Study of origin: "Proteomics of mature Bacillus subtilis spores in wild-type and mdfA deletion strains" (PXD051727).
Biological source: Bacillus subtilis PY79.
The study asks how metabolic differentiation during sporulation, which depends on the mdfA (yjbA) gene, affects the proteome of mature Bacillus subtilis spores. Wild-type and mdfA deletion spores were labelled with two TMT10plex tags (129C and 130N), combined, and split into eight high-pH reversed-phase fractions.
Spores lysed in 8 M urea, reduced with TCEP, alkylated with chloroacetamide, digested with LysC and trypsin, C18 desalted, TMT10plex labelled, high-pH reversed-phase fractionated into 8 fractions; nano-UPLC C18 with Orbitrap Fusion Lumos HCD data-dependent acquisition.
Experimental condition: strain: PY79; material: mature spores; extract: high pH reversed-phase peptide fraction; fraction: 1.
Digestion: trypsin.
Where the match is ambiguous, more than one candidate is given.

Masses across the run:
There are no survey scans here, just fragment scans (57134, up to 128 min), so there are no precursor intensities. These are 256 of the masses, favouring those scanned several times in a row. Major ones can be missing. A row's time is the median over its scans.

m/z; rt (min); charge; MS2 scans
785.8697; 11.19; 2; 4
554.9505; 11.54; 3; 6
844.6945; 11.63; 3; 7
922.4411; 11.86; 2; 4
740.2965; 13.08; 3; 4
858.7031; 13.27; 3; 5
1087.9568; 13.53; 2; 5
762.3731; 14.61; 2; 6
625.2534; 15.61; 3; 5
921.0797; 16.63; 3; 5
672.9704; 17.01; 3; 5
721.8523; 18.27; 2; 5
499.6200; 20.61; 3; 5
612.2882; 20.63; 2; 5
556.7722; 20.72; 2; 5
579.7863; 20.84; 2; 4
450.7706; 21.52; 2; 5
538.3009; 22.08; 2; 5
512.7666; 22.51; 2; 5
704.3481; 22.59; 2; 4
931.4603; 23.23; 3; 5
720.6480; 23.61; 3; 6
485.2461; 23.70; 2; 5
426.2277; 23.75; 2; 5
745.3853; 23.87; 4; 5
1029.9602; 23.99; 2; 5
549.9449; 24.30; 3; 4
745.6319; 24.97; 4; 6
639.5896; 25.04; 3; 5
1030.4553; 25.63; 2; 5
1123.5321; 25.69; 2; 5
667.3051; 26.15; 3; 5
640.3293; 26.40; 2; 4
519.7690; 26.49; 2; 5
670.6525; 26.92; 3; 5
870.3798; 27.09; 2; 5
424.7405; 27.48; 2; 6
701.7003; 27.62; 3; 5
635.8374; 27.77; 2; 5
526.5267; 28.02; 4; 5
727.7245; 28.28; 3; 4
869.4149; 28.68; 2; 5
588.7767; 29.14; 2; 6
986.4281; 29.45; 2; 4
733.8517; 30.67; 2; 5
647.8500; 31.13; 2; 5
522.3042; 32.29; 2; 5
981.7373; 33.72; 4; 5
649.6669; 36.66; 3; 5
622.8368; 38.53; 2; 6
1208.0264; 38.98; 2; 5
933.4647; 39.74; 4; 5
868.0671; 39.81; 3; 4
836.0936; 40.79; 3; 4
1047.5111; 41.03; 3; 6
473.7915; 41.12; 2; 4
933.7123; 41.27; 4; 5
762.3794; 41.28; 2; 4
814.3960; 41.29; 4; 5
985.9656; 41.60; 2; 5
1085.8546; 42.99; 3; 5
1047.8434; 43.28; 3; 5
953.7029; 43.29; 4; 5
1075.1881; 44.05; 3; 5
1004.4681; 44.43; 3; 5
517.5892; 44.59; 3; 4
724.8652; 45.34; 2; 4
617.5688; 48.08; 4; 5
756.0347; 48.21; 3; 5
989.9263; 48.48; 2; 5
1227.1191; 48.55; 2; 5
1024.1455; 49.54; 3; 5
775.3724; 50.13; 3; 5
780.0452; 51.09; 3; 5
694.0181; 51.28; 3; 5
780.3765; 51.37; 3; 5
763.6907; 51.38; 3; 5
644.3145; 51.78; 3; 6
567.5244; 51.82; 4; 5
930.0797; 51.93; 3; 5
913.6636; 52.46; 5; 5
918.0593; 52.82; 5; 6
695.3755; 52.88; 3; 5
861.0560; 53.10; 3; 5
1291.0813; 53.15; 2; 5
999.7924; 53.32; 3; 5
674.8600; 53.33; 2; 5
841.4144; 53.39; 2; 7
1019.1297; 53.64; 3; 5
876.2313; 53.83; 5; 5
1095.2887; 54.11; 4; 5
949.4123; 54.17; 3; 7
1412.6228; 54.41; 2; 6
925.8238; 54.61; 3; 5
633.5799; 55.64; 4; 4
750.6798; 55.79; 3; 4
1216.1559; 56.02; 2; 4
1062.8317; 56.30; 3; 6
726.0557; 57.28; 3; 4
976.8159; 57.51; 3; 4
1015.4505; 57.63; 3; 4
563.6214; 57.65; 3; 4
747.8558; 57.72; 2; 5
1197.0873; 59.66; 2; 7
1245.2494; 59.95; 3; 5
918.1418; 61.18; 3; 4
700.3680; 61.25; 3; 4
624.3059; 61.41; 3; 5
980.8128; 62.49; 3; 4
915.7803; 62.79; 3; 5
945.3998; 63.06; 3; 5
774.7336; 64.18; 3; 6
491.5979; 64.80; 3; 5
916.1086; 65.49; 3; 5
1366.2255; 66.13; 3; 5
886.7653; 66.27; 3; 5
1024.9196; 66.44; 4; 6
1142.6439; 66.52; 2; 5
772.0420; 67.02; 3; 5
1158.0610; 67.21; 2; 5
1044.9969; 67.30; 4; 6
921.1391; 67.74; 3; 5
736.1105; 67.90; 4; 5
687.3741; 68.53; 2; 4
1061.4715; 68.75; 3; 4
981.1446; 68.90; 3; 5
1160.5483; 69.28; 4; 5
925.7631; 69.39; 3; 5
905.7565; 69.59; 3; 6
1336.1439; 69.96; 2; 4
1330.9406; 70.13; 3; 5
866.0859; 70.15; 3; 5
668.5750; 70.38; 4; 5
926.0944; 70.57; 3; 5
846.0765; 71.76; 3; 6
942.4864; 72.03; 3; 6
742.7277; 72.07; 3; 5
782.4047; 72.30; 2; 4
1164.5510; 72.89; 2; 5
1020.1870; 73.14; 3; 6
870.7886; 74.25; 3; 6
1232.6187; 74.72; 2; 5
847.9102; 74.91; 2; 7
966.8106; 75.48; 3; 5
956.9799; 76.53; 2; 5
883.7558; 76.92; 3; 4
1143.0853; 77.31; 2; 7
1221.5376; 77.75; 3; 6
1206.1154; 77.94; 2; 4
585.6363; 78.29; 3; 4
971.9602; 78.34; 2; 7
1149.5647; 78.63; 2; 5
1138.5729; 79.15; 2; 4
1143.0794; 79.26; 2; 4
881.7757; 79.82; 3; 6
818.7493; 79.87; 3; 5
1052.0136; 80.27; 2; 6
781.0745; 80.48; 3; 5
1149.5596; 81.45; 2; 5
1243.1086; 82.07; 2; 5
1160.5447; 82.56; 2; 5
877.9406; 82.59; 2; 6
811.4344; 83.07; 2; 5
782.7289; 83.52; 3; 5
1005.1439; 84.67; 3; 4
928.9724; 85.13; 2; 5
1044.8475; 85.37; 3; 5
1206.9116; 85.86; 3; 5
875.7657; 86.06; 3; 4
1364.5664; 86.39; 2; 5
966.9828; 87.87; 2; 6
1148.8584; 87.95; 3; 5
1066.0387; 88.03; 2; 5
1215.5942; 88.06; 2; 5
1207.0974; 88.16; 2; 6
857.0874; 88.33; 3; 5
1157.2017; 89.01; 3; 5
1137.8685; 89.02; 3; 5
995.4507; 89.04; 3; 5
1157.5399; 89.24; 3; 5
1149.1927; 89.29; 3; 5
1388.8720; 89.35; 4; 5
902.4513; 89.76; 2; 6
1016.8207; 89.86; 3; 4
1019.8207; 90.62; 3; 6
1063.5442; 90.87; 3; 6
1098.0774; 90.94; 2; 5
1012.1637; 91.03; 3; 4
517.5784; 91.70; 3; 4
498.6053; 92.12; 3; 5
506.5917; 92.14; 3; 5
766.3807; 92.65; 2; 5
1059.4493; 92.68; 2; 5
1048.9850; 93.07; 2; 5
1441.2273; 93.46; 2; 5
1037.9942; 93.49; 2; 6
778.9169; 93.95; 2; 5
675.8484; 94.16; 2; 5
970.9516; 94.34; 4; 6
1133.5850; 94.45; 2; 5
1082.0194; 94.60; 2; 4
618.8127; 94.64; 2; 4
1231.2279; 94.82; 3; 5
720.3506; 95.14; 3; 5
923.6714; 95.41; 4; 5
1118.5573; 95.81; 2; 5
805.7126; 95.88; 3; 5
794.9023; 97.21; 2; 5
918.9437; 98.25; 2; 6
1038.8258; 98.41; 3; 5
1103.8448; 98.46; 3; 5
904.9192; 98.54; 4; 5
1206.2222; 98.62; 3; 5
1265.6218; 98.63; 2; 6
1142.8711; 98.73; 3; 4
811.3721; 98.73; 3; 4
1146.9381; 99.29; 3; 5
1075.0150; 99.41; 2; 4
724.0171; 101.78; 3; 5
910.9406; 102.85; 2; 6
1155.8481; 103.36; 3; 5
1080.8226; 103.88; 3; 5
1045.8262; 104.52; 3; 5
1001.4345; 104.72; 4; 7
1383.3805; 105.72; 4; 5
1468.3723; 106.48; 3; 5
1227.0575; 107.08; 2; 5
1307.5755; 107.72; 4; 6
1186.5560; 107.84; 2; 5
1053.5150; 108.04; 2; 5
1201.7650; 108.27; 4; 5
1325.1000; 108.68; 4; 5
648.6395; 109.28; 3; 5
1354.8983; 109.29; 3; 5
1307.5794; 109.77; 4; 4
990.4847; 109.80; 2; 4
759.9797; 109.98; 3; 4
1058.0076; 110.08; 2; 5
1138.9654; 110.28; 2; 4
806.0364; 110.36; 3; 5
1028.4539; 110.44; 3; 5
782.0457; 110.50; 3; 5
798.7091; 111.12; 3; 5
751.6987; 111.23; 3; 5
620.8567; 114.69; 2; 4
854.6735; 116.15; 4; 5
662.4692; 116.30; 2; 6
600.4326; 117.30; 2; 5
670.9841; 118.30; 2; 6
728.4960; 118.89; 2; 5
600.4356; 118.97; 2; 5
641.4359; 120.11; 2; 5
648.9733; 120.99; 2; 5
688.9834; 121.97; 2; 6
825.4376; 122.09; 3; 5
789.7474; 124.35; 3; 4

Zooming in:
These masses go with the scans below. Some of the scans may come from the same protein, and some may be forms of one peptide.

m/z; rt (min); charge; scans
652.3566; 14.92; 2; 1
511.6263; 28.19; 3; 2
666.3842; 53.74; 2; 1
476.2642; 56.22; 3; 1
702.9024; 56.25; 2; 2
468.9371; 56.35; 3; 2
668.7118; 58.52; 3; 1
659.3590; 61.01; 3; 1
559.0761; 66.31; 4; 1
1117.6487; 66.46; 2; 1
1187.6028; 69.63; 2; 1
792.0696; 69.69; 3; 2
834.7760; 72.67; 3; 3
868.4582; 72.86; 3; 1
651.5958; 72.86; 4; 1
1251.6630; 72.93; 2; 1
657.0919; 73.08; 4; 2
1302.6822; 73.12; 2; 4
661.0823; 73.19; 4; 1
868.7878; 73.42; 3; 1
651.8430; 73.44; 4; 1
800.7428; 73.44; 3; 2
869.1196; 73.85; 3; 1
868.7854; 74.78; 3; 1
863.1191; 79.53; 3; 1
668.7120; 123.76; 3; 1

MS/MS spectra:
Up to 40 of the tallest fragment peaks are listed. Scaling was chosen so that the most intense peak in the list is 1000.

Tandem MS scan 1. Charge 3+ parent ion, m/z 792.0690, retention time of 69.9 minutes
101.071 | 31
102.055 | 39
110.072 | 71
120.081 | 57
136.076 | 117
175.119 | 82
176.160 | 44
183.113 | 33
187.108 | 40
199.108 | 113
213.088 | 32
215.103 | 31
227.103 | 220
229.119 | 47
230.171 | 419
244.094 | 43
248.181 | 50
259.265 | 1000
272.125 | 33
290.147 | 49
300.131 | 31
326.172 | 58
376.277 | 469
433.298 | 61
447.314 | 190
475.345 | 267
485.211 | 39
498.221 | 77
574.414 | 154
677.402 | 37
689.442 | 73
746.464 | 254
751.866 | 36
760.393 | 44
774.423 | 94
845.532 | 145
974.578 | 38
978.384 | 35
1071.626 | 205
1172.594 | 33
Fragment assignments: 376.277 y1, 475.345 y2, 574.414 y3, 689.442 y4, 746.464 y5, 845.532 y6, 974.578 y7, 1071.626 y8, 213.088 b2-18, 272.125 int. VGD, 326.172 int. VPE, 498.221 int. PEVGD, 101.071 Q immonium, 102.055 E immonium, 230.171 cleaved tag
Sequence: TEEM[Oxidation]NQIDVQVPEVGDVVK[TMT6plex] (prob. 0.90)
From: Small ribosomal subunit protein bS1 homolog (ypfD, P38494)

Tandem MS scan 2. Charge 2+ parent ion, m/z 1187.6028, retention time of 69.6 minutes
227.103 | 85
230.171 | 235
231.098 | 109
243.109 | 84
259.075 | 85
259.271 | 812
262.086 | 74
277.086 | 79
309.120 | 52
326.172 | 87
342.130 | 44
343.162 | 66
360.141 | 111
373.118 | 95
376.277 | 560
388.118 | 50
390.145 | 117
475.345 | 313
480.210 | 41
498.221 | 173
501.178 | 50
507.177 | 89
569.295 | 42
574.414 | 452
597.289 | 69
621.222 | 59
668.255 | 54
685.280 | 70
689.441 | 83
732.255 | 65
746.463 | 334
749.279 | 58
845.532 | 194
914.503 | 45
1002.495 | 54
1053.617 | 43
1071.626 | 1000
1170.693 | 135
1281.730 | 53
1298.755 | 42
The same neutral mass as scan 1, at another charge and at about the same time. Recurring here: that scan's y1, y2, y3, y4, y5, y6 and y8.
Fragment assignments: 376.277 y1, 475.345 y2, 574.414 y3, 689.441 y4, 746.463 y5, 845.532 y6, 1071.626 y8, 1170.693 y9, 1298.755 y10, 231.098 b2, 360.141 b3, 507.177 b4, 621.222 b5, 749.279 b6, 1053.617 y8-18, 1281.730 y10-17, 342.130 b3-18, 685.280 b6-64, 732.255 b6-17, 227.103 int. PE, 243.109 int. NQ, 259.075 int. EM[Oxidation]-18, 262.086 int. M[Oxidation]N, 277.086 int. EM[Oxidation], 326.172 int. VPE, 343.162 int. DVQ, 390.145 int. M[Oxidation]NQ, 498.221 int. PEVGD, 597.289 int. PEVGDV, 230.171 cleaved tag
Sequence: TEEM[Oxidation]NQIDVQVPEVGDVVK[TMT6plex] (prob. 0.99)
From: Small ribosomal subunit protein bS1 homolog (ypfD, P38494)

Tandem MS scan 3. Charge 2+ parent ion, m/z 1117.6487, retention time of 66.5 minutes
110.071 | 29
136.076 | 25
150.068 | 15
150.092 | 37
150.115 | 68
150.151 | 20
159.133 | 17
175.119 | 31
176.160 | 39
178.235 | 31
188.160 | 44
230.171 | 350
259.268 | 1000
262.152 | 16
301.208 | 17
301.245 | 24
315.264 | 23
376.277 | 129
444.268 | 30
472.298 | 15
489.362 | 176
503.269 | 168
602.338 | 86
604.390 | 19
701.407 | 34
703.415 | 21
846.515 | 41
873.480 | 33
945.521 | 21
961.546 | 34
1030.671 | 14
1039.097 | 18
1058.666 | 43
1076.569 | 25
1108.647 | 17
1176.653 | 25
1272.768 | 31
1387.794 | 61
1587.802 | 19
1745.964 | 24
Fragment assignments: 376.277 y1, 489.362 y2, 604.390 y3, 846.515 y5, 961.546 y6, 1076.569 y7, 301.208 b1, 503.269 b3, 602.338 b4, 701.407 b5, 1058.666 b6, 1272.768 b8, 1387.794 b9, 1030.671 a6, 1108.647 p-17^2, 230.171 cleaved tag
Sequence: [TMT6plex]-ASDVVK[TMT6plex]VDDELDLK[TMT6plex] at M+1 (prob. 0.99)
From: Small ribosomal subunit protein bS1 homolog (ypfD, P38494)

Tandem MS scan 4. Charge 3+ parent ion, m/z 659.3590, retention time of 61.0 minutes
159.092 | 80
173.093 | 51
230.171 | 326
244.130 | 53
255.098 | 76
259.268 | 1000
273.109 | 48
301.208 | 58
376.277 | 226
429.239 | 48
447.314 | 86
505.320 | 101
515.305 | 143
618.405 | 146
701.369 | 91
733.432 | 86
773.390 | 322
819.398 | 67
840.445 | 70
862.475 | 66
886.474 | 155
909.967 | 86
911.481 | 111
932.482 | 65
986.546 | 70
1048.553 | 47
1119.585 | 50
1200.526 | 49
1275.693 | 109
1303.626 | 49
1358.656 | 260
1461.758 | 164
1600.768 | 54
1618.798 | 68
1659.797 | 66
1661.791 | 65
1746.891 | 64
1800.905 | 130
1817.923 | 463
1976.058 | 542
Fragment assignments: 376.277 y1, 505.320 y2, 618.405 y3, 733.432 y4, 862.475 y5, 1048.553 y6, 1119.585 y7, 1275.693 y8, 1461.758 y10, 301.208 b1, 515.305 b3, 701.369 b5, 429.239 b6^2, 1358.656 b10, 840.445 b6-17, 911.481 b7-17, 1976.058 p, 159.092 W immonium, 230.171 cleaved tag
Sequence: [TMT6plex]-AVDADRAWEDLEK[TMT6plex] (prob. 0.90)
From: Small ribosomal subunit protein bS1 homolog (ypfD, P38494)

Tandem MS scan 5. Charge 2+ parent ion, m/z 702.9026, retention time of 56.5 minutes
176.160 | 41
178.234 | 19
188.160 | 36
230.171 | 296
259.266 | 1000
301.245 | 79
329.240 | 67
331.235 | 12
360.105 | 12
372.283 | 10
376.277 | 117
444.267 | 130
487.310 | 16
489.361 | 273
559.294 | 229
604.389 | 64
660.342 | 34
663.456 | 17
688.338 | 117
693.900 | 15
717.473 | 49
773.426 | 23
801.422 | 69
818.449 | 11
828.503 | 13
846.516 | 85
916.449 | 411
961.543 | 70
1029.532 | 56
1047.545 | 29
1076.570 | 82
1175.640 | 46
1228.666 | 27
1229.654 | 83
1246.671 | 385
Fragment assignments: 376.277 y1, 489.361 y2, 604.389 y3, 717.473 y4, 846.516 y5, 961.543 y6, 1076.570 y7, 329.240 b1, 444.267 b2, 559.294 b3, 688.338 b4, 801.422 b5, 916.449 b6, 1029.532 b7, 828.503 y5-18, 301.245 a1, 660.342 a4, 773.426 a5, 693.900 p-18^2, 360.105 int. DDE, 230.171 cleaved tag
Sequence: [TMT6plex]-VDDELDLK[TMT6plex] (prob. 0.99)
From: Small ribosomal subunit protein bS1 homolog (ypfD, P38494)

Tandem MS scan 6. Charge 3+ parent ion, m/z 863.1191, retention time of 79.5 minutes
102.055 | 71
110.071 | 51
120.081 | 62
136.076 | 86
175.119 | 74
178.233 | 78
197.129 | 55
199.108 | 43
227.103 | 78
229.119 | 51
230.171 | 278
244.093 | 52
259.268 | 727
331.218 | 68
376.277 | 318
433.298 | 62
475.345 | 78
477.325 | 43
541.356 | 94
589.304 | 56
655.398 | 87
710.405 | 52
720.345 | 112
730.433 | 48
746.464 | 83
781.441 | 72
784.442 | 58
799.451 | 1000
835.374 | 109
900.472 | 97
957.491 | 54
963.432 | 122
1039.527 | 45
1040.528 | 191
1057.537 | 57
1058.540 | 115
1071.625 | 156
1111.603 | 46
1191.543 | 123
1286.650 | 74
Relative to scan 2, this peptide measures about 213.14 Da heavier. The peaks in common include scan 2's y1, y2, y5 and y8.
Fragment assignments: 376.277 y1, 475.345 y2, 746.464 y5, 1071.625 y8, 331.218 b1, 589.304 b3, 720.345 b4, 102.055 E immonium, 230.171 cleaved tag
Sequence: [TMT6plex]-TEEMNQIDVQVPEVGDVVK[TMT6plex] (prob. 0.90)
From: Small ribosomal subunit protein bS1 homolog (ypfD, P38494)

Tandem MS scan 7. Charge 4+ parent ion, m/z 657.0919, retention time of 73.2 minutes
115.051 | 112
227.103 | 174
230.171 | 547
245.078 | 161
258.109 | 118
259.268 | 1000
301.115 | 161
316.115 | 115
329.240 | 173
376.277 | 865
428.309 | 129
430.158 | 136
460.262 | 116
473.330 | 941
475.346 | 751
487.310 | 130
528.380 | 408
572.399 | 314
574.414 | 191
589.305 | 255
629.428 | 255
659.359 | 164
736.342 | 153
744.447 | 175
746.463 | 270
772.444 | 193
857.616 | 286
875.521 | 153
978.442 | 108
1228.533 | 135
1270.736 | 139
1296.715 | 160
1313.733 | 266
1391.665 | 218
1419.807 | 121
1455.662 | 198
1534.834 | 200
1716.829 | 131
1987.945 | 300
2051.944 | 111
Compared with scan 2, the neutral mass is about 251.15 Da heavier. Shared peaks include scan 2's y1, y2, y3 and y5.
Fragment assignments: 376.277 y1, 475.346 y2, 574.414 y3, 746.463 y5, 1534.834 y12, 460.262 b2, 589.305 b3, 736.342 b4, 978.442 b6, 1228.533 b8, 1455.662 b10, 2051.944 b16, 1391.665 b10-64, 1716.829 b13-64, 1987.945 b16-64, 230.171 cleaved tag
Sequence: [TMT6plex]-TEEM[Oxidation]NQIDVQVPEVGDVVK[TMT6plex], carrying a sodium ion in place of a proton (+21.982 Da) at an undetermined site (prob. 0.90)
From: Small ribosomal subunit protein bS1 homolog (ypfD, P38494)

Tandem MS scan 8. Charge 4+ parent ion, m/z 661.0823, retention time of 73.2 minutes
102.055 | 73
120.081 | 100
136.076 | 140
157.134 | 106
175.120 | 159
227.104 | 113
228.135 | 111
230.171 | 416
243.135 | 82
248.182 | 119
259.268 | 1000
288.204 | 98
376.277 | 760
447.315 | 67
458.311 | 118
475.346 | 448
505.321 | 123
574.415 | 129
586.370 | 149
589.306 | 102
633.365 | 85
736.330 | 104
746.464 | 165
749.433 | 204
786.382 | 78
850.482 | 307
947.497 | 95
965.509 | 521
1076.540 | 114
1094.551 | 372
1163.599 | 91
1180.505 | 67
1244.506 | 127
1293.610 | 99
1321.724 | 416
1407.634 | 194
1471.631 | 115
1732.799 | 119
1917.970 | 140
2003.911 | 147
Fragment assignments: 376.277 y1, 475.346 y2, 574.415 y3, 746.464 y5, 589.306 b3, 1244.506 b8, 1471.631 b10, 786.382 b5-64, 1180.505 b8-64, 1407.634 b10-64, 1732.799 b13-64, 2003.911 b16-64, 102.055 E immonium, 230.171 cleaved tag
Sequence: [TMT6plex]-TEEM[Oxidation]NQIDVQVPEVGDVVK[TMT6plex] + a calcium ion in place of two protons (+37.947 Da) (site open) (prob. 0.40)
From: Small ribosomal subunit protein bS1 homolog (ypfD, P38494), if the peptide is right

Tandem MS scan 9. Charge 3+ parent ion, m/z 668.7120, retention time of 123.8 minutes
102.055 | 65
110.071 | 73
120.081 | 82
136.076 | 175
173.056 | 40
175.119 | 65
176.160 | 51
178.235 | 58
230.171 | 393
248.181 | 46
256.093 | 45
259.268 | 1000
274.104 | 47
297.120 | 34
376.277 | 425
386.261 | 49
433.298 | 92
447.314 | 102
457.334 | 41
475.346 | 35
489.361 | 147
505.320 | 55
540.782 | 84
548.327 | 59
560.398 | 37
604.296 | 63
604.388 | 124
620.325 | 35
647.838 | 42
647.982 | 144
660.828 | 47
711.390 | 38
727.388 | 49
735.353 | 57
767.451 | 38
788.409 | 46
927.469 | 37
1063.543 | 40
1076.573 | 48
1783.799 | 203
Against scan 5, the neutral mass is about 599.32 Da heavier. Shared peaks include that scan's y1, y2, y3 and y7.
Fragment assignments: 376.277 y1, 489.361 y2, 604.388 y3, 1076.573 y7, 274.104 b3, 256.093 b3-18, 102.055 E immonium, 230.171 cleaved tag
Sequence: ASDVVK[TMT6plex]VDDELDLK[TMT6plex] (prob. 0.90)
From: Small ribosomal subunit protein bS1 homolog (ypfD, P38494)

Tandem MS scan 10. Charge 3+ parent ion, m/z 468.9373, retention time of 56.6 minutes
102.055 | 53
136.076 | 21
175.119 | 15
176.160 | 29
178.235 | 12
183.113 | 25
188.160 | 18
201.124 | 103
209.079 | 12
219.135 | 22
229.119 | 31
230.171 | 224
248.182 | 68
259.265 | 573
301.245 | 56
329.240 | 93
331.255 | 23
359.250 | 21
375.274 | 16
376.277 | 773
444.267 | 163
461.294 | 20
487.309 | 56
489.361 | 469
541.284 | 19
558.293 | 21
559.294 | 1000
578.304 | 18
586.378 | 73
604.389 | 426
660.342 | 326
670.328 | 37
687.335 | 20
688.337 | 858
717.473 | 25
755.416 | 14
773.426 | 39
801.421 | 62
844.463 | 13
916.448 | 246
Same neutral mass as scan 5, in a different charge state and at about the same time. Recurring here: scan 5's b3, b4, b5, b6, y1, y2, y3 and y4.
Fragment assignments: 376.277 y1, 489.361 y2, 604.389 y3, 717.473 y4, 329.240 b1, 444.267 b2, 559.294 b3, 688.337 b4, 801.421 b5, 916.448 b6, 359.250 y1-17, 586.378 y3-18, 541.284 b3-18, 670.328 b4-18, 301.245 a1, 660.342 a4, 773.426 a5, 201.124 int. LD-28, 229.119 int. LD, 102.055 E immonium, 230.171 cleaved tag
Sequence: [TMT6plex]-VDDELDLK[TMT6plex] (prob. 0.99)
From: Small ribosomal subunit protein bS1 homolog (ypfD, P38494)

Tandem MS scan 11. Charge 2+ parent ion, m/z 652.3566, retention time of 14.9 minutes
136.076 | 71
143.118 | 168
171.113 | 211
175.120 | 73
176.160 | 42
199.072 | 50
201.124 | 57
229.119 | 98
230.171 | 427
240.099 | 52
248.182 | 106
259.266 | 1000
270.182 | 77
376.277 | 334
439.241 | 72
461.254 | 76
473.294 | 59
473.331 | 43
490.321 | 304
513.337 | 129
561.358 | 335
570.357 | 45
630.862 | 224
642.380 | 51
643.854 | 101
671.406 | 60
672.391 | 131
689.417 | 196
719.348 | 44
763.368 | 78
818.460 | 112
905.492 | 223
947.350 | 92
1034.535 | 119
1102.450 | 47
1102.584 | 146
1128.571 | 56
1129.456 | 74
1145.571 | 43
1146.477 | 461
Fragment assignments: 376.277 y1, 490.321 y2, 561.358 y3, 689.417 y4, 818.460 y5, 905.492 y6, 1034.535 y7, 171.113 b2, 270.182 b3, 473.294 y2-17, 671.406 y4-18, 672.391 y4-17, 143.118 a2, 230.171 cleaved tag
Sequence: AVVESEQANK[TMT6plex] (prob. 0.99)
From: Small ribosomal subunit protein bS1 homolog (ypfD, P38494)

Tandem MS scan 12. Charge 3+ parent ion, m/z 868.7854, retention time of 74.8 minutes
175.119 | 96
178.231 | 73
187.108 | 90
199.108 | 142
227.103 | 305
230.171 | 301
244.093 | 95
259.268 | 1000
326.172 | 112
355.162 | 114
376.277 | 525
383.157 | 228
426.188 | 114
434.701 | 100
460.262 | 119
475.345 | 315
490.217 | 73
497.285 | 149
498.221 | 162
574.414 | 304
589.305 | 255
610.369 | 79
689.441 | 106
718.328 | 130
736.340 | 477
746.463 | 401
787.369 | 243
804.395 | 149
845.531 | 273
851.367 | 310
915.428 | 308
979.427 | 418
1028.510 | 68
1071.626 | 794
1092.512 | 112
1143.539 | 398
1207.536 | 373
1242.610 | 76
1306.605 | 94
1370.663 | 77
Compared with scan 2, the neutral mass is about 230.14 Da heavier. Shared peaks include scan 2's y1, y2, y3, y4, y5, y6 and y8. Moved by the same mass: that scan's b5 to 851.367, b6 to 979.427.
Fragment assignments: 376.277 y1, 475.345 y2, 574.414 y3, 689.441 y4, 746.463 y5, 845.531 y6, 1071.626 y8, 460.262 b2, 589.305 b3, 736.340 b4, 851.367 b5, 979.427 b6, 1092.512 b7, 1207.536 b8, 1306.605 b9, 718.328 b4-18, 787.369 b5-64, 915.428 b6-64, 1028.510 b7-64, 1143.539 b8-64, 1242.610 b9-64, 1370.663 b10-64, 199.108 int. PE-28, 227.103 int. PE, 244.093 int. N[Deamidated]Q, 326.172 int. VPE, 498.221 int. PEVGD, 230.171 cleaved tag
Sequence: [TMT6plex]-TEEM[Oxidation]N[Deamidated]QIDVQVPEVGDVVK[TMT6plex] (prob. 0.99)
From: Small ribosomal subunit protein bS1 homolog (ypfD, P38494)

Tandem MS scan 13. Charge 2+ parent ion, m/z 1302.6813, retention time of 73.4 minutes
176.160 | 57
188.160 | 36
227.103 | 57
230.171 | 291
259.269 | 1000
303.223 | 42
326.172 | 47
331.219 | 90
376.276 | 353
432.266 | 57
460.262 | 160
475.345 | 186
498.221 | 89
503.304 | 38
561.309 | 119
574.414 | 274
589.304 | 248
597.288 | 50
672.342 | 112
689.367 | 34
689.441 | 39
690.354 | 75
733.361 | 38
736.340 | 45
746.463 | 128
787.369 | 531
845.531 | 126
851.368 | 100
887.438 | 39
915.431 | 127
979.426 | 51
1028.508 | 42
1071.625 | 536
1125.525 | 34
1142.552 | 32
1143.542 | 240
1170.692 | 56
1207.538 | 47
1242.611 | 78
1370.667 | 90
Same neutral mass as scan 12, in a different charge state. Recurring here: that scan's b8, y1, y2, y3, y4, y5, y6 and y8.
Fragment assignments: 376.276 y1, 475.345 y2, 574.414 y3, 689.441 y4, 746.463 y5, 845.531 y6, 1071.625 y8, 1170.692 y9, 331.219 b1, 460.262 b2, 589.304 b3, 736.340 b4, 851.368 b5, 979.426 b6, 1207.538 b8, 672.342 b4-64, 787.369 b5-64, 915.431 b6-64, 1028.508 b7-64, 1143.542 b8-64, 1242.611 b9-64, 1370.667 b10-64, 303.223 a1, 432.266 a2, 561.309 a3, 227.103 int. PE, 326.172 int. VPE, 498.221 int. PEVGD, 597.288 int. PEVGDV, 230.171 cleaved tag
Sequence: [TMT6plex]-TEEM[Oxidation]N[Deamidated]QIDVQVPEVGDVVK[TMT6plex] (prob. 0.98)
From: Small ribosomal subunit protein bS1 homolog (ypfD, P38494)

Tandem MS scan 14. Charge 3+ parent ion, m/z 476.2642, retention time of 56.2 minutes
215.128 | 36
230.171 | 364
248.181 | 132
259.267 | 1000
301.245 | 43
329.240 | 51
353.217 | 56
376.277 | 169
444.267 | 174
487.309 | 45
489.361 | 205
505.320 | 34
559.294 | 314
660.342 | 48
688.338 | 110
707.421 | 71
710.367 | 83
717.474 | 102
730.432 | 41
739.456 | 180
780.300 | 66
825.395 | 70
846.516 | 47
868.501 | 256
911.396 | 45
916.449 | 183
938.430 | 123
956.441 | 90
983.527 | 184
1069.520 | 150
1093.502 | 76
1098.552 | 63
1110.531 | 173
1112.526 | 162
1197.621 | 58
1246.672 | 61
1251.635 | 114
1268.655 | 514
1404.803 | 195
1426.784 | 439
Against scan 5, this peptide measures about 21.98 Da heavier. The peaks in common include scan 5's b1, b2, b3, b4, y1 and y2. Moved by the same mass: that scan's b6 to 938.430, y4 to 739.456, y5 to 868.501, y6 to 983.527, y7 to 1098.552.
Fragment assignments: 376.277 y1, 489.361 y2, 739.456 y4, 868.501 y5, 983.527 y6, 1098.552 y7, 329.240 b1, 444.267 b2, 559.294 b3, 688.338 b4, 938.430 b6, 301.245 a1, 660.342 a4, 1426.784 p, 230.171 cleaved tag
Sequence: [TMT6plex]-VDDELDLK[TMT6plex] with a sodium ion in place of a proton (+21.982 Da) (unlocalised) (prob. 0.90)
From: Small ribosomal subunit protein bS1 homolog (ypfD, P38494)

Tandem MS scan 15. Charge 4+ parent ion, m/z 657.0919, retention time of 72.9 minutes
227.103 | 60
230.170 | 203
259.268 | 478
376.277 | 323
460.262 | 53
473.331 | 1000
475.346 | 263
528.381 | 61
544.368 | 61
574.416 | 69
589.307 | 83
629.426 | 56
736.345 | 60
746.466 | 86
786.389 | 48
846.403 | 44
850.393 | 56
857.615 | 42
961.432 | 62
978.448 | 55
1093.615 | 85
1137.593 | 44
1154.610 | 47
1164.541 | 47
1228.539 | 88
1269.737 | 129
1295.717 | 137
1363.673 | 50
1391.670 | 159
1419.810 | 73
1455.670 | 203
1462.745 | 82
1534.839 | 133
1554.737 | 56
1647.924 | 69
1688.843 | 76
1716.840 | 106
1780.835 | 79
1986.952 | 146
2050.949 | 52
Same precursor as scan 7 and at about the same time. Recurring here: that scan's b6, b8, b10, y1, y2, y3, y5 and y12.
Fragment assignments: 376.277 y1, 475.346 y2, 574.416 y3, 746.466 y5, 1534.839 y12, 1647.924 y13, 460.262 b2, 589.307 b3, 736.345 b4, 850.393 b5, 978.448 b6, 1228.539 b8, 1455.670 b10, 1554.737 b11, 1780.835 b13, 786.389 b5-64, 1164.541 b8-64, 1391.670 b10-64, 1716.840 b13-64, 230.170 cleaved tag
Sequence: [TMT6plex]-TEEM[Oxidation]NQIDVQVPEVGDVVK[TMT6plex] with a sodium ion in place of a proton (+21.982 Da); the site is not settled (prob. 0.90)
From: Small ribosomal subunit protein bS1 homolog (ypfD, P38494)

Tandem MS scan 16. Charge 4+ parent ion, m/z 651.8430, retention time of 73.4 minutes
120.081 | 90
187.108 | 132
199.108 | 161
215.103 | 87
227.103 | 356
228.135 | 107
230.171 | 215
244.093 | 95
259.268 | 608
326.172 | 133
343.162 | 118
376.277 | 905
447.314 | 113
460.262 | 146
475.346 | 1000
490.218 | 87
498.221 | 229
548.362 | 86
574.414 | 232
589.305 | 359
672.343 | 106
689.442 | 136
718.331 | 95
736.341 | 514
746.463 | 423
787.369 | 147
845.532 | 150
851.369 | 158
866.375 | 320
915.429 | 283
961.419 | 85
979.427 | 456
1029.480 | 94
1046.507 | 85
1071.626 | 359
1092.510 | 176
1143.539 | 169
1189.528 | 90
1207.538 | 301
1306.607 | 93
Same neutral mass as scan 13, at another charge and at about the same time. Shared peaks include that scan's b8, y1, y2, y3, y4, y5, y6 and y8.
Fragment assignments: 376.277 y1, 475.346 y2, 574.414 y3, 689.442 y4, 746.463 y5, 845.532 y6, 1071.626 y8, 460.262 b2, 589.305 b3, 736.341 b4, 851.369 b5, 979.427 b6, 1092.510 b7, 1207.538 b8, 1306.607 b9, 672.343 b4-64, 718.331 b4-18, 787.369 b5-64, 915.429 b6-64, 961.419 b6-18, 1143.539 b8-64, 1189.528 b8-18, 187.108 int. DV-28, 199.108 int. PE-28, 215.103 int. DV, 227.103 int. PE, 228.135 int. VQ, 244.093 int. N[Deamidated]Q, 326.172 int. VPE, 343.162 int. DVQ, 498.221 int. PEVGD, 230.171 cleaved tag
Sequence: [TMT6plex]-TEEM[Oxidation]N[Deamidated]QIDVQVPEVGDVVK[TMT6plex] (prob. 0.98)
From: Small ribosomal subunit protein bS1 homolog (ypfD, P38494)

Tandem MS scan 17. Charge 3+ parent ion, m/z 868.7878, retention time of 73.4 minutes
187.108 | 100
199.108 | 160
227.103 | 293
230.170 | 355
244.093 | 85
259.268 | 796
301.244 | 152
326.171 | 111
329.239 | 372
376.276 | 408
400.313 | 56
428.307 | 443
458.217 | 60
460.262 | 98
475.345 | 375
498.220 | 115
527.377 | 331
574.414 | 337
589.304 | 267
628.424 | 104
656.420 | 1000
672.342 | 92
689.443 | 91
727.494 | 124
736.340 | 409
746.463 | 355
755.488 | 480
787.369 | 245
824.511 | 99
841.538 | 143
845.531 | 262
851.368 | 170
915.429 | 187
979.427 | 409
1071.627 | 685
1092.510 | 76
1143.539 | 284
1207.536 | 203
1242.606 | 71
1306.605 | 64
Same neutral mass as scan 16, at another charge and at about the same time. The peaks in common include scan 16's b9, y1, y2, y3, y4, y5, y6 and y8.
Fragment assignments: 376.276 y1, 475.345 y2, 574.414 y3, 689.443 y4, 746.463 y5, 845.531 y6, 1071.627 y8, 460.262 b2, 589.304 b3, 736.340 b4, 851.368 b5, 979.427 b6, 1092.510 b7, 1207.536 b8, 1306.605 b9, 672.342 b4-64, 787.369 b5-64, 915.429 b6-64, 1143.539 b8-64, 1242.606 b9-64, 199.108 int. PE-28, 227.103 int. PE, 244.093 int. N[Deamidated]Q, 326.171 int. VPE, 498.220 int. PEVGD, 230.170 cleaved tag
Sequence: [TMT6plex]-TEEM[Oxidation]N[Deamidated]QIDVQVPEVGDVVK[TMT6plex] (prob. 0.98)
From: Small ribosomal subunit protein bS1 homolog (ypfD, P38494)

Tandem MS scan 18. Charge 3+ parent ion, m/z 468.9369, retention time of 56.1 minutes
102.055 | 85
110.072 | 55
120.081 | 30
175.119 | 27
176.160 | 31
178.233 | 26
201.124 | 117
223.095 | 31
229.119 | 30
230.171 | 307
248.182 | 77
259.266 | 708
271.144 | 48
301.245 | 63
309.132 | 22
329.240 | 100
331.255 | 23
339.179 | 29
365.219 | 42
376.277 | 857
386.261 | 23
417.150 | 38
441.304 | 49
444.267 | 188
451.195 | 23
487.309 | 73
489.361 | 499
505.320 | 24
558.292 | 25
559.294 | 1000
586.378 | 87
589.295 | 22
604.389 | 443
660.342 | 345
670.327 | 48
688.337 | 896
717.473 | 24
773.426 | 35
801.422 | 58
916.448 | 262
Same precursor as scan 10. Shared peaks include that scan's b3, b4, b5, b6, y1, y2, y3 and y4.
Fragment assignments: 376.277 y1, 489.361 y2, 604.389 y3, 717.473 y4, 329.240 b1, 444.267 b2, 559.294 b3, 688.337 b4, 801.422 b5, 916.448 b6, 586.378 y3-18, 670.327 b4-18, 301.245 a1, 660.342 a4, 773.426 a5, 201.124 int. LD-28, 229.119 int. LD, 102.055 E immonium, 230.171 cleaved tag
Sequence: [TMT6plex]-VDDELDLK[TMT6plex] (prob. 0.99)
From: Small ribosomal subunit protein bS1 homolog (ypfD, P38494)

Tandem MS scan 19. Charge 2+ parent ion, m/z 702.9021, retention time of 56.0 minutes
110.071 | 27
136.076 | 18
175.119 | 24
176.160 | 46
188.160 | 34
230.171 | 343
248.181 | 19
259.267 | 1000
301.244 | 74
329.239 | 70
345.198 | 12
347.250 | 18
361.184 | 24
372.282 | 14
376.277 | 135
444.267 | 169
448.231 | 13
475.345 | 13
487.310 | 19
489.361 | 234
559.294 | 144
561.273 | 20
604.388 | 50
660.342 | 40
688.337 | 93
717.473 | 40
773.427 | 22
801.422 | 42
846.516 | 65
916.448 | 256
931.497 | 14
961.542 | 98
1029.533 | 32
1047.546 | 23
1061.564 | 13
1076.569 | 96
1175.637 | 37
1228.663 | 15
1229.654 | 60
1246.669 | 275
Same neutral mass as scan 10, in a different charge state. Shared peaks include scan 10's b3, b4, b5, b6, y1, y2, y3 and y4.
Fragment assignments: 376.277 y1, 489.361 y2, 604.388 y3, 717.473 y4, 846.516 y5, 961.542 y6, 1076.569 y7, 329.239 b1, 444.267 b2, 559.294 b3, 688.337 b4, 801.422 b5, 916.448 b6, 1029.533 b7, 301.244 a1, 660.342 a4, 773.427 a5, 230.171 cleaved tag
Sequence: [TMT6plex]-VDDELDLK[TMT6plex] (prob. 0.99)
From: Small ribosomal subunit protein bS1 homolog (ypfD, P38494)

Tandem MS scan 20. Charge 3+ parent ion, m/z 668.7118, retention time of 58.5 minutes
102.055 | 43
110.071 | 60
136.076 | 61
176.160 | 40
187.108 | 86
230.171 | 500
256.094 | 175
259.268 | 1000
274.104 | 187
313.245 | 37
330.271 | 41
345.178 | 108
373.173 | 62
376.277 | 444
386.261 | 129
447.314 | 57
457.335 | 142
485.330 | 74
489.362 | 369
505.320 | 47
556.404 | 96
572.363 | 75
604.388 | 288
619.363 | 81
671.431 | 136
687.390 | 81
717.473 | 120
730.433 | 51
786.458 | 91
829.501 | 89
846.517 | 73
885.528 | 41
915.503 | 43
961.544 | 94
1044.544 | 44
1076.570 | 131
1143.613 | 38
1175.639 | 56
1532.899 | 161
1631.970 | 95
The same precursor as scan 9, but 65 min earlier. The peaks in common include scan 9's b3, y1, y2, y3 and y7.
Fragment assignments: 376.277 y1, 489.362 y2, 604.388 y3, 717.473 y4, 846.517 y5, 961.544 y6, 1076.570 y7, 1175.639 y8, 1532.899 y9, 1631.970 y10, 274.104 b3, 373.173 b4, 829.501 b6, 256.094 b3-18, 345.178 a4, 457.335 int. VK[TMT6plex], 556.404 int. VVK[TMT6plex], 572.363 int. K[TMT6plex]VD, 671.431 int. DVVK[TMT6plex], 687.390 int. K[TMT6plex]VDD, 102.055 E immonium, 230.171 cleaved tag
Sequence: ASDVVK[TMT6plex]VDDELDLK[TMT6plex] (prob. 0.99)
From: Small ribosomal subunit protein bS1 homolog (ypfD, P38494)

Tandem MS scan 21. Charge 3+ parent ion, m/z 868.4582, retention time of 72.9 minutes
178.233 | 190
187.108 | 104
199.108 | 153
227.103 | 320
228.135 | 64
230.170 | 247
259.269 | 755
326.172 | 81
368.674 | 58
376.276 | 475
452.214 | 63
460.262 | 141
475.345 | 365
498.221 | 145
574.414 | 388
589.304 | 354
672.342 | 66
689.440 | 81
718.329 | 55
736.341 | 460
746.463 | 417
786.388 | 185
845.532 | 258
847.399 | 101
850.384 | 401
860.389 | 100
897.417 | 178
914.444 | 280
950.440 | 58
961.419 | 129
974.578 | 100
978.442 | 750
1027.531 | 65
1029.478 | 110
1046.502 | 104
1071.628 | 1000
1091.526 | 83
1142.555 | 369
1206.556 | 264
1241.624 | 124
Against scan 2, this peptide measures about 229.16 Da heavier. Shared peaks include that scan's y1, y2, y3, y4, y5, y6 and y8. Moved by the same mass: that scan's b2 to 460.262, b3 to 589.304, b4 to 736.341, b5 to 850.384, b6 to 978.442.
Fragment assignments: 376.276 y1, 475.345 y2, 574.414 y3, 689.440 y4, 746.463 y5, 845.532 y6, 974.578 y7, 1071.628 y8, 460.262 b2, 589.304 b3, 736.341 b4, 850.384 b5, 978.442 b6, 1091.526 b7, 1206.556 b8, 672.342 b4-64, 718.329 b4-18, 786.388 b5-64, 914.444 b6-64, 961.419 b6-17, 1027.531 b7-64, 1142.555 b8-64, 1241.624 b9-64, 199.108 int. PE-28, 227.103 int. PE, 228.135 int. VQ, 326.172 int. VPE, 498.221 int. PEVGD, 230.170 cleaved tag
Sequence: [TMT6plex]-TEEM[Oxidation]NQIDVQVPEVGDVVK[TMT6plex] (prob. 0.99)
From: Small ribosomal subunit protein bS1 homolog (ypfD, P38494)

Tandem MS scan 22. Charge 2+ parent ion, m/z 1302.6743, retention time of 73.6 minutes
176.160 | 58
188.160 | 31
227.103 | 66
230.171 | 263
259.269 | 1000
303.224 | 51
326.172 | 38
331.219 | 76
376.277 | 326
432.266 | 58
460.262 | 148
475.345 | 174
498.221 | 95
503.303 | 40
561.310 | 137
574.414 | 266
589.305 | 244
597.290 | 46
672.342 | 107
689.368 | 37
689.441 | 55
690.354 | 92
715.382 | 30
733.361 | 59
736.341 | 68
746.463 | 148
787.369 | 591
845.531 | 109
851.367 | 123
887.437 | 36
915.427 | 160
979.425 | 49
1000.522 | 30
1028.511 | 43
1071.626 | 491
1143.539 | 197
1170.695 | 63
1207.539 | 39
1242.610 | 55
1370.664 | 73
Same neutral mass as scan 12, at another charge. Shared peaks include that scan's b8, y1, y2, y3, y4, y5, y6 and y8.
Fragment assignments: 376.277 y1, 475.345 y2, 574.414 y3, 689.441 y4, 746.463 y5, 845.531 y6, 1071.626 y8, 1170.695 y9, 331.219 b1, 460.262 b2, 589.305 b3, 736.341 b4, 851.367 b5, 979.425 b6, 1207.539 b8, 672.342 b4-64, 787.369 b5-64, 915.427 b6-64, 1028.511 b7-64, 1143.539 b8-64, 1242.610 b9-64, 1370.664 b10-64, 303.224 a1, 432.266 a2, 561.310 a3, 227.103 int. PE, 326.172 int. VPE, 498.221 int. PEVGD, 597.290 int. PEVGDV, 230.171 cleaved tag
Sequence: [TMT6plex]-TEEM[Oxidation]N[Deamidated]QIDVQVPEVGDVVK[TMT6plex] (prob. 0.98)
From: Small ribosomal subunit protein bS1 homolog (ypfD, P38494)

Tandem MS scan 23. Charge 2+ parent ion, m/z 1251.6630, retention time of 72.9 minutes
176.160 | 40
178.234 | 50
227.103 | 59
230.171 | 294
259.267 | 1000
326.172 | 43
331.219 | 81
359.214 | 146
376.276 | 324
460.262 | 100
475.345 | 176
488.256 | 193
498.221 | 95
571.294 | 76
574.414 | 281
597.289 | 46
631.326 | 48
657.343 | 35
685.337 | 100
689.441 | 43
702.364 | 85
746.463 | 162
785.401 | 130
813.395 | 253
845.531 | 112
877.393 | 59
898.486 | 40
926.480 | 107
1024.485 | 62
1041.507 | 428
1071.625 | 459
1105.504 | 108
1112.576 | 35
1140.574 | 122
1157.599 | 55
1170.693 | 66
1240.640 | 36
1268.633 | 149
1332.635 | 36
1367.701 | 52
Against scan 21, the neutral mass is about 101.04 Da lighter. The peaks in common include scan 21's y1, y2, y3, y4, y5, y6 and y8. Moved by the same mass: that scan's b2 to 359.214 (b1 here), b3 to 488.256 (b2 here), b6 to 877.393 (b5 here), b8 to 1105.504 (b7 here).
Fragment assignments: 376.276 y1, 475.345 y2, 574.414 y3, 689.441 y4, 746.463 y5, 845.531 y6, 1071.625 y8, 1170.693 y9, 359.214 b1, 488.256 b2, 877.393 b5, 1105.504 b7, 1332.635 b9, 571.294 b3-64, 685.337 b4-64, 813.395 b5-64, 926.480 b6-64, 1041.507 b7-64, 1140.574 b8-64, 1268.633 b9-64, 1367.701 b10-64, 331.219 a1, 460.262 a2, 227.103 int. PE, 326.172 int. VPE, 498.221 int. PEVGD, 597.289 int. PEVGDV, 230.171 cleaved tag
Sequence: [TMT6plex]-EEM[Oxidation]NQIDVQVPEVGDVVK[TMT6plex] (prob. 0.99)
From: Small ribosomal subunit protein bS1 homolog (ypfD, P38494)

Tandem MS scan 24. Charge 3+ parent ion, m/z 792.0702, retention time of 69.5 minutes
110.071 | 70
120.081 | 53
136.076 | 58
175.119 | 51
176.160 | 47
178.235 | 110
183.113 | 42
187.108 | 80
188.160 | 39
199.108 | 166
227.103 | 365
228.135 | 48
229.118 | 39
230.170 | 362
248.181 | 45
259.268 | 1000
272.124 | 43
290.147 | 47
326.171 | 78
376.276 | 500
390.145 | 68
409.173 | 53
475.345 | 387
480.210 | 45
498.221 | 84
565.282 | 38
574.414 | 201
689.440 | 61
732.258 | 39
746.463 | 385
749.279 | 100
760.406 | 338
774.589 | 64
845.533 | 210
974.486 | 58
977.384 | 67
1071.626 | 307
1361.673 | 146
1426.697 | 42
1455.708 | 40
Same neutral mass as scan 2, in a different charge state and at about the same time. Shared peaks include scan 2's b6, y1, y2, y3, y4, y5, y6 and y8.
Fragment assignments: 376.276 y1, 475.345 y2, 574.414 y3, 689.440 y4, 746.463 y5, 845.533 y6, 1071.626 y8, 749.279 b6, 977.384 b8, 732.258 b6-17, 272.124 int. VGD, 326.171 int. VPE, 390.145 int. M[Oxidation]NQ, 498.221 int. PEVGD, 230.170 cleaved tag
Sequence: TEEM[Oxidation]NQIDVQVPEVGDVVK[TMT6plex] (prob. 0.99)
From: Small ribosomal subunit protein bS1 homolog (ypfD, P38494)

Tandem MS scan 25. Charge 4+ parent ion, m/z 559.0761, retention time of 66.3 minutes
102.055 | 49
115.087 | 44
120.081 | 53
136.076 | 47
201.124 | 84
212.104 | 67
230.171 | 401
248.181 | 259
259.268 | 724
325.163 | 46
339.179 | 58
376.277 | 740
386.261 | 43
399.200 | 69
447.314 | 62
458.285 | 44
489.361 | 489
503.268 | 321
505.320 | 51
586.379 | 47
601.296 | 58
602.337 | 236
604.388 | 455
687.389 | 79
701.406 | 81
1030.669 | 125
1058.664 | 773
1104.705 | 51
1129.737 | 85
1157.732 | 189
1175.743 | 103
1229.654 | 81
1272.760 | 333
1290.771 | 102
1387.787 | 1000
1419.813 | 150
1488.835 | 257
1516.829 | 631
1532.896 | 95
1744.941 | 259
Compared with scan 9, the neutral mass is about 229.16 Da heavier. The peaks in common include scan 9's y1, y2 and y3. Moved by the same mass: that scan's b3 to 503.268.
Fragment assignments: 376.277 y1, 489.361 y2, 604.388 y3, 1532.896 y9, 503.268 b3, 602.337 b4, 701.406 b5, 1058.664 b6, 1157.732 b7, 1272.760 b8, 1387.787 b9, 1516.829 b10, 1744.941 b12, 586.379 y3-18, 1030.669 a6, 1129.737 a7, 1488.835 a10, 687.389 int. K[TMT6plex]VDD, 102.055 E immonium, 230.171 cleaved tag
Sequence: [TMT6plex]-ASDVVK[TMT6plex]VDDELDLK[TMT6plex] (prob. 0.99)
From: Small ribosomal subunit protein bS1 homolog (ypfD, P38494)

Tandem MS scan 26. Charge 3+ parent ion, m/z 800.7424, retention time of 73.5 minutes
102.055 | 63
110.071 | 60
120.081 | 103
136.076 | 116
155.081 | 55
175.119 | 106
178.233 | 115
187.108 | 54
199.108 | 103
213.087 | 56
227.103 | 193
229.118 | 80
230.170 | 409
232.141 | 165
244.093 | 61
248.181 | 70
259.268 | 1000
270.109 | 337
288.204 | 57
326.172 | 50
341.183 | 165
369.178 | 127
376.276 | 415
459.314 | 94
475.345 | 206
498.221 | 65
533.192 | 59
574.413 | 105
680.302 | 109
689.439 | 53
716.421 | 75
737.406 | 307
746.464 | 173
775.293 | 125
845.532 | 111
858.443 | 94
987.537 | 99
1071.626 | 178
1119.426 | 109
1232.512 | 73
Compared with scan 6, the neutral mass is about 187.13 Da lighter. Shared peaks include scan 6's y1, y2, y5 and y8.
Fragment assignments: 376.276 y1, 475.345 y2, 574.413 y3, 689.439 y4, 746.464 y5, 845.532 y6, 1071.626 y8, 533.192 b4, 775.293 b6, 326.172 int. VPE, 498.221 int. PEVGD, 102.055 E immonium, 230.170 cleaved tag
Sequence: [Acetyl]-TEEMNQIDVQVPEVGDVVK[TMT6plex] (prob. 0.99)
From: Small ribosomal subunit protein bS1 homolog (ypfD, P38494)

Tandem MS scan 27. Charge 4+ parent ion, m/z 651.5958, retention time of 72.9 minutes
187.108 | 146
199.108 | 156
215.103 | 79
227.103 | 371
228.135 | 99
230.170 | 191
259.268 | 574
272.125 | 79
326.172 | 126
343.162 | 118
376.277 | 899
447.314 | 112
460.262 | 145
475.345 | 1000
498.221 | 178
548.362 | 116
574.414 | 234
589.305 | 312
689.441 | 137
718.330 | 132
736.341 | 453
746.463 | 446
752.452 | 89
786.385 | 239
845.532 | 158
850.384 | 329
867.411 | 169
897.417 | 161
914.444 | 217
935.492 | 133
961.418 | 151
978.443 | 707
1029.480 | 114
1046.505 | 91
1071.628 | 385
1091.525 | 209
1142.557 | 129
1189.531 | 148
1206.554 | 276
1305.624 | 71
Same neutral mass as scan 21, in a different charge state and at about the same time. Shared peaks include scan 21's b8, y1, y2, y3, y4, y5, y6 and y8.
Fragment assignments: 376.277 y1, 475.345 y2, 574.414 y3, 689.441 y4, 746.463 y5, 845.532 y6, 1071.628 y8, 460.262 b2, 589.305 b3, 736.341 b4, 850.384 b5, 978.443 b6, 1091.525 b7, 1206.554 b8, 1305.624 b9, 718.330 b4-18, 786.385 b5-64, 914.444 b6-64, 961.418 b6-17, 1142.557 b8-64, 1189.531 b8-17, 187.108 int. DV-28, 199.108 int. PE-28, 215.103 int. DV, 227.103 int. PE, 228.135 int. VQ, 272.125 int. VGD, 326.172 int. VPE, 343.162 int. DVQ, 498.221 int. PEVGD, 230.170 cleaved tag
Sequence: [TMT6plex]-TEEM[Oxidation]NQIDVQVPEVGDVVK[TMT6plex] (prob. 0.99)
From: Small ribosomal subunit protein bS1 homolog (ypfD, P38494)

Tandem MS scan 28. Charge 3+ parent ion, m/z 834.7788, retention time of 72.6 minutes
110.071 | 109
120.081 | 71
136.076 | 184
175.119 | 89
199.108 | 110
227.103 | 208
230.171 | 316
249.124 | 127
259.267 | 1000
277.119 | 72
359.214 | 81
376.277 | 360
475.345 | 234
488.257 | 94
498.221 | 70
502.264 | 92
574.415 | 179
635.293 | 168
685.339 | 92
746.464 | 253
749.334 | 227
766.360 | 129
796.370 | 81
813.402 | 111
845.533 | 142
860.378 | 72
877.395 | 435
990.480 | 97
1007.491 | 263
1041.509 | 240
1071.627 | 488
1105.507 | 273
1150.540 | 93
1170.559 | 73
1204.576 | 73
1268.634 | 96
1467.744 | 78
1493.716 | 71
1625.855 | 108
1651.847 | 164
Same neutral mass as scan 23, at another charge and at about the same time. Recurring here: that scan's b5, b7, y1, y2, y3, y5, y6 and y8.
Fragment assignments: 376.277 y1, 475.345 y2, 574.415 y3, 746.464 y5, 845.533 y6, 1071.627 y8, 359.214 b1, 488.257 b2, 635.293 b3, 749.334 b4, 877.395 b5, 990.480 b6, 1105.507 b7, 1204.576 b8, 685.339 b4-64, 1041.509 b7-64, 1268.634 b9-64, 199.108 int. PE-28, 227.103 int. PE, 498.221 int. PEVGD, 230.171 cleaved tag
Sequence: [TMT6plex]-EEM[Oxidation]NQIDVQVPEVGDVVK[TMT6plex] (prob. 0.99)
From: Small ribosomal subunit protein bS1 homolog (ypfD, P38494)

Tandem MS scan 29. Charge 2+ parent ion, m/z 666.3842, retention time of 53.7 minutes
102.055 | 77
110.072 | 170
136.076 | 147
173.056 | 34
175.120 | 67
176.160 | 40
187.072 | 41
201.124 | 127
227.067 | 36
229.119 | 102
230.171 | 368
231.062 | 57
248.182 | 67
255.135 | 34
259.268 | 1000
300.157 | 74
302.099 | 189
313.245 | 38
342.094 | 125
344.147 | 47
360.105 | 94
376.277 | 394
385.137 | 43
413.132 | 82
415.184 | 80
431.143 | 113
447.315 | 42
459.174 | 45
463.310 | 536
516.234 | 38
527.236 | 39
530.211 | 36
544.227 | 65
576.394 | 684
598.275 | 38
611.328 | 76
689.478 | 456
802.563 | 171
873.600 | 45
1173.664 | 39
Fragment assignments: 376.277 y1, 463.310 y2, 576.394 y3, 689.478 y4, 802.563 y5, 873.600 y6, 229.119 b2, 344.147 b3, 459.174 b4, 530.211 b5, 201.124 a2, 187.072 int. DA, 231.062 int. DD, 300.157 int. DAL, 302.099 int. DDA, 342.094 int. EDD-18, 360.105 int. EDD, 415.184 int. DDAL, 431.143 int. EDDA, 102.055 E immonium, 230.171 cleaved tag
Sequence: VEDDALILSK[TMT6plex] (prob. 0.99)
From: Small ribosomal subunit protein bS1 homolog (ypfD, P38494)

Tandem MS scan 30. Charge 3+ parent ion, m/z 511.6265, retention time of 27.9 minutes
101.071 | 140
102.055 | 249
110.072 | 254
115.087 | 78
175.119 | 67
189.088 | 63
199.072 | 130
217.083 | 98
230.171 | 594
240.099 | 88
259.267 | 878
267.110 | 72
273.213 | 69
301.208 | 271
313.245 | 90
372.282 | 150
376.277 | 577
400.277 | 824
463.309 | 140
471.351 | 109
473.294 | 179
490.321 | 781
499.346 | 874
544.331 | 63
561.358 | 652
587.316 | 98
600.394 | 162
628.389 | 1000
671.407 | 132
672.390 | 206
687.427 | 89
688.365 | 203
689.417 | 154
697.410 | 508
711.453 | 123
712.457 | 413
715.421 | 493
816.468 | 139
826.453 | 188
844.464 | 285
Relative to scan 11, the neutral mass is about 229.16 Da heavier. The peaks in common include scan 11's y1, y2, y3 and y4. Shifted by that mass: scan 11's b2 to 400.277, b3 to 499.346.
Fragment assignments: 376.277 y1, 490.321 y2, 561.358 y3, 689.417 y4, 301.208 b1, 400.277 b2, 499.346 b3, 628.389 b4, 715.421 b5, 844.464 b6, 473.294 y2-17, 544.331 y3-17, 671.407 y4-18, 672.390 y4-17, 697.410 b5-18, 826.453 b6-18, 273.213 a1, 372.282 a2, 471.351 a3, 600.394 a4, 687.427 a5, 816.468 a6, 189.088 int. ES-28, 199.072 int. ES-18, 217.083 int. ES, 101.071 Q immonium, 102.055 E immonium, 230.171 cleaved tag
Sequence: [TMT6plex]-AVVESEQANK[TMT6plex] (prob. 0.99)
From: Small ribosomal subunit protein bS1 homolog (ypfD, P38494)

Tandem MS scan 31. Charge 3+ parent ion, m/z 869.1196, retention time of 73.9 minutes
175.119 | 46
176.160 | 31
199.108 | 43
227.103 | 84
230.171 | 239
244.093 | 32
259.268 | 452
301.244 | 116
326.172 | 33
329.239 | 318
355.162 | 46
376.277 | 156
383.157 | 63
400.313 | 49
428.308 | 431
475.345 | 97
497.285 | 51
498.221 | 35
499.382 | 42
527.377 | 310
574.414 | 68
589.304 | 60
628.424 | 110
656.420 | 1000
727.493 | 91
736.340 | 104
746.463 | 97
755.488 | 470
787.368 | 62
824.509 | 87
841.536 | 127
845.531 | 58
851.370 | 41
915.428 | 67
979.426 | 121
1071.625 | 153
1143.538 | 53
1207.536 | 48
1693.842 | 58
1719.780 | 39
Fragment assignments: 376.277 y1, 475.345 y2, 574.414 y3, 746.463 y5, 845.531 y6, 1071.625 y8, 589.304 b3, 736.340 b4, 851.370 b5, 979.426 b6, 1207.536 b8, 787.368 b5-64, 915.428 b6-64, 1143.538 b8-64, 230.171 cleaved tag
Sequence: [TMT6plex]-TEEM[Oxidation]N[Deamidated]QIDVQVPEVGDVVK[TMT6plex] at M+1 (prob. 0.90)
From: Small ribosomal subunit protein bS1 homolog (ypfD, P38494)

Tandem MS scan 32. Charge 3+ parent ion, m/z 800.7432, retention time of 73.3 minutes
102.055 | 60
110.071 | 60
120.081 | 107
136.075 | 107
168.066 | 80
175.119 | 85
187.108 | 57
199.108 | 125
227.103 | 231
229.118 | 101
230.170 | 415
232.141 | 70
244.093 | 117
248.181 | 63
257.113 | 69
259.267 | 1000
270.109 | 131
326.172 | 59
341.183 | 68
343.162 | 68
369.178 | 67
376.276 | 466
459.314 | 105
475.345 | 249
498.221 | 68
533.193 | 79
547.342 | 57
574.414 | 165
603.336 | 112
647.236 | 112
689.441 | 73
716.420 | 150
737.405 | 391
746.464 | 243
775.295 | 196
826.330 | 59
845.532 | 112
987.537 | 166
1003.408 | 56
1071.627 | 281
The same precursor as scan 26 and at about the same time. Shared peaks include that scan's b6, y1, y2, y3, y4, y5, y6 and y8.
Fragment assignments: 376.276 y1, 475.345 y2, 574.414 y3, 689.441 y4, 746.464 y5, 845.532 y6, 1071.627 y8, 533.193 b4, 647.236 b5, 775.295 b6, 1003.408 b8, 326.172 int. VPE, 343.162 int. DVQ, 498.221 int. PEVGD, 102.055 E immonium, 230.170 cleaved tag
Sequence: [Acetyl]-TEEMNQIDVQVPEVGDVVK[TMT6plex] (prob. 0.99)
From: Small ribosomal subunit protein bS1 homolog (ypfD, P38494)

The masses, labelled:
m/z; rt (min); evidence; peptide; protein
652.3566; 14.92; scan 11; AVVESEQANK[TMT6plex]; ypfD
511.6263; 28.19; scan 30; [TMT6plex]-AVVESEQANK[TMT6plex]; ypfD
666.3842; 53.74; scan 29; VEDDALILSK[TMT6plex]; ypfD
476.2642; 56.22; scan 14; [TMT6plex]-VDDELDLK[TMT6plex] + a sodium ion in place of a proton (+21.982 Da) (site open); ypfD
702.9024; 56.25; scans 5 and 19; [TMT6plex]-VDDELDLK[TMT6plex]; ypfD
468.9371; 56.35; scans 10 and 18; [TMT6plex]-VDDELDLK[TMT6plex]; ypfD
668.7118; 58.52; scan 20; ASDVVK[TMT6plex]VDDELDLK[TMT6plex]; ypfD
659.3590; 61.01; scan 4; [TMT6plex]-AVDADRAWEDLEK[TMT6plex]; ypfD
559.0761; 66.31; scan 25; [TMT6plex]-ASDVVK[TMT6plex]VDDELDLK[TMT6plex]; ypfD
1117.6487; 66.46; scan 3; [TMT6plex]-ASDVVK[TMT6plex]VDDELDLK[TMT6plex] at M+1; ypfD
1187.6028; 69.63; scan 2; TEEM[Oxidation]NQIDVQVPEVGDVVK[TMT6plex]; ypfD
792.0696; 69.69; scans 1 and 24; TEEM[Oxidation]NQIDVQVPEVGDVVK[TMT6plex]; ypfD
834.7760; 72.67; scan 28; [TMT6plex]-EEM[Oxidation]NQIDVQVPEVGDVVK[TMT6plex]; ypfD
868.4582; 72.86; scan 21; [TMT6plex]-TEEM[Oxidation]NQIDVQVPEVGDVVK[TMT6plex]; ypfD
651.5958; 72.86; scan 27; [TMT6plex]-TEEM[Oxidation]NQIDVQVPEVGDVVK[TMT6plex]; ypfD
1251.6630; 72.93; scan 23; [TMT6plex]-EEM[Oxidation]NQIDVQVPEVGDVVK[TMT6plex]; ypfD
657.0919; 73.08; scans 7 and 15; [TMT6plex]-TEEM[Oxidation]NQIDVQVPEVGDVVK[TMT6plex] and a sodium ion in place of a proton (+21.982 Da), position not fixed by the fragments; ypfD
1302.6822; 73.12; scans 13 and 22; [TMT6plex]-TEEM[Oxidation]N[Deamidated]QIDVQVPEVGDVVK[TMT6plex]; ypfD
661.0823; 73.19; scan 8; [TMT6plex]-TEEM[Oxidation]NQIDVQVPEVGDVVK[TMT6plex] and a calcium ion in place of two protons (+37.947 Da), position not fixed by the fragments (only a guess); ypfD, if the peptide is right
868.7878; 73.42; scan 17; [TMT6plex]-TEEM[Oxidation]N[Deamidated]QIDVQVPEVGDVVK[TMT6plex]; ypfD
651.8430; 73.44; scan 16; [TMT6plex]-TEEM[Oxidation]N[Deamidated]QIDVQVPEVGDVVK[TMT6plex]; ypfD
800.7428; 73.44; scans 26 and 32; [Acetyl]-TEEMNQIDVQVPEVGDVVK[TMT6plex]; ypfD
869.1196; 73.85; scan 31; [TMT6plex]-TEEM[Oxidation]N[Deamidated]QIDVQVPEVGDVVK[TMT6plex] at M+1; ypfD
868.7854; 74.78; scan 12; [TMT6plex]-TEEM[Oxidation]N[Deamidated]QIDVQVPEVGDVVK[TMT6plex]; ypfD
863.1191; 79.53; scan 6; [TMT6plex]-TEEMNQIDVQVPEVGDVVK[TMT6plex]; ypfD
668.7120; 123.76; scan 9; ASDVVK[TMT6plex]VDDELDLK[TMT6plex]; ypfD

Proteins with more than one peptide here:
- Scans 1, 2, 3, 4, 5, 6, 7, 9, 10, 11, 12, 13, 14, 15, 16, 17, 18, 19, 20, 21, 22, 23, 24, 25, 26, 27, 28, 29, 30, 31 and 32: 7 peptides of Small ribosomal subunit protein bS1 homolog (ypfD, P38494). These scans cover residues 2-20, 57-70, 74-83, 85-97 and 168-177 of its 382 residues. Scan 8 may belong here too.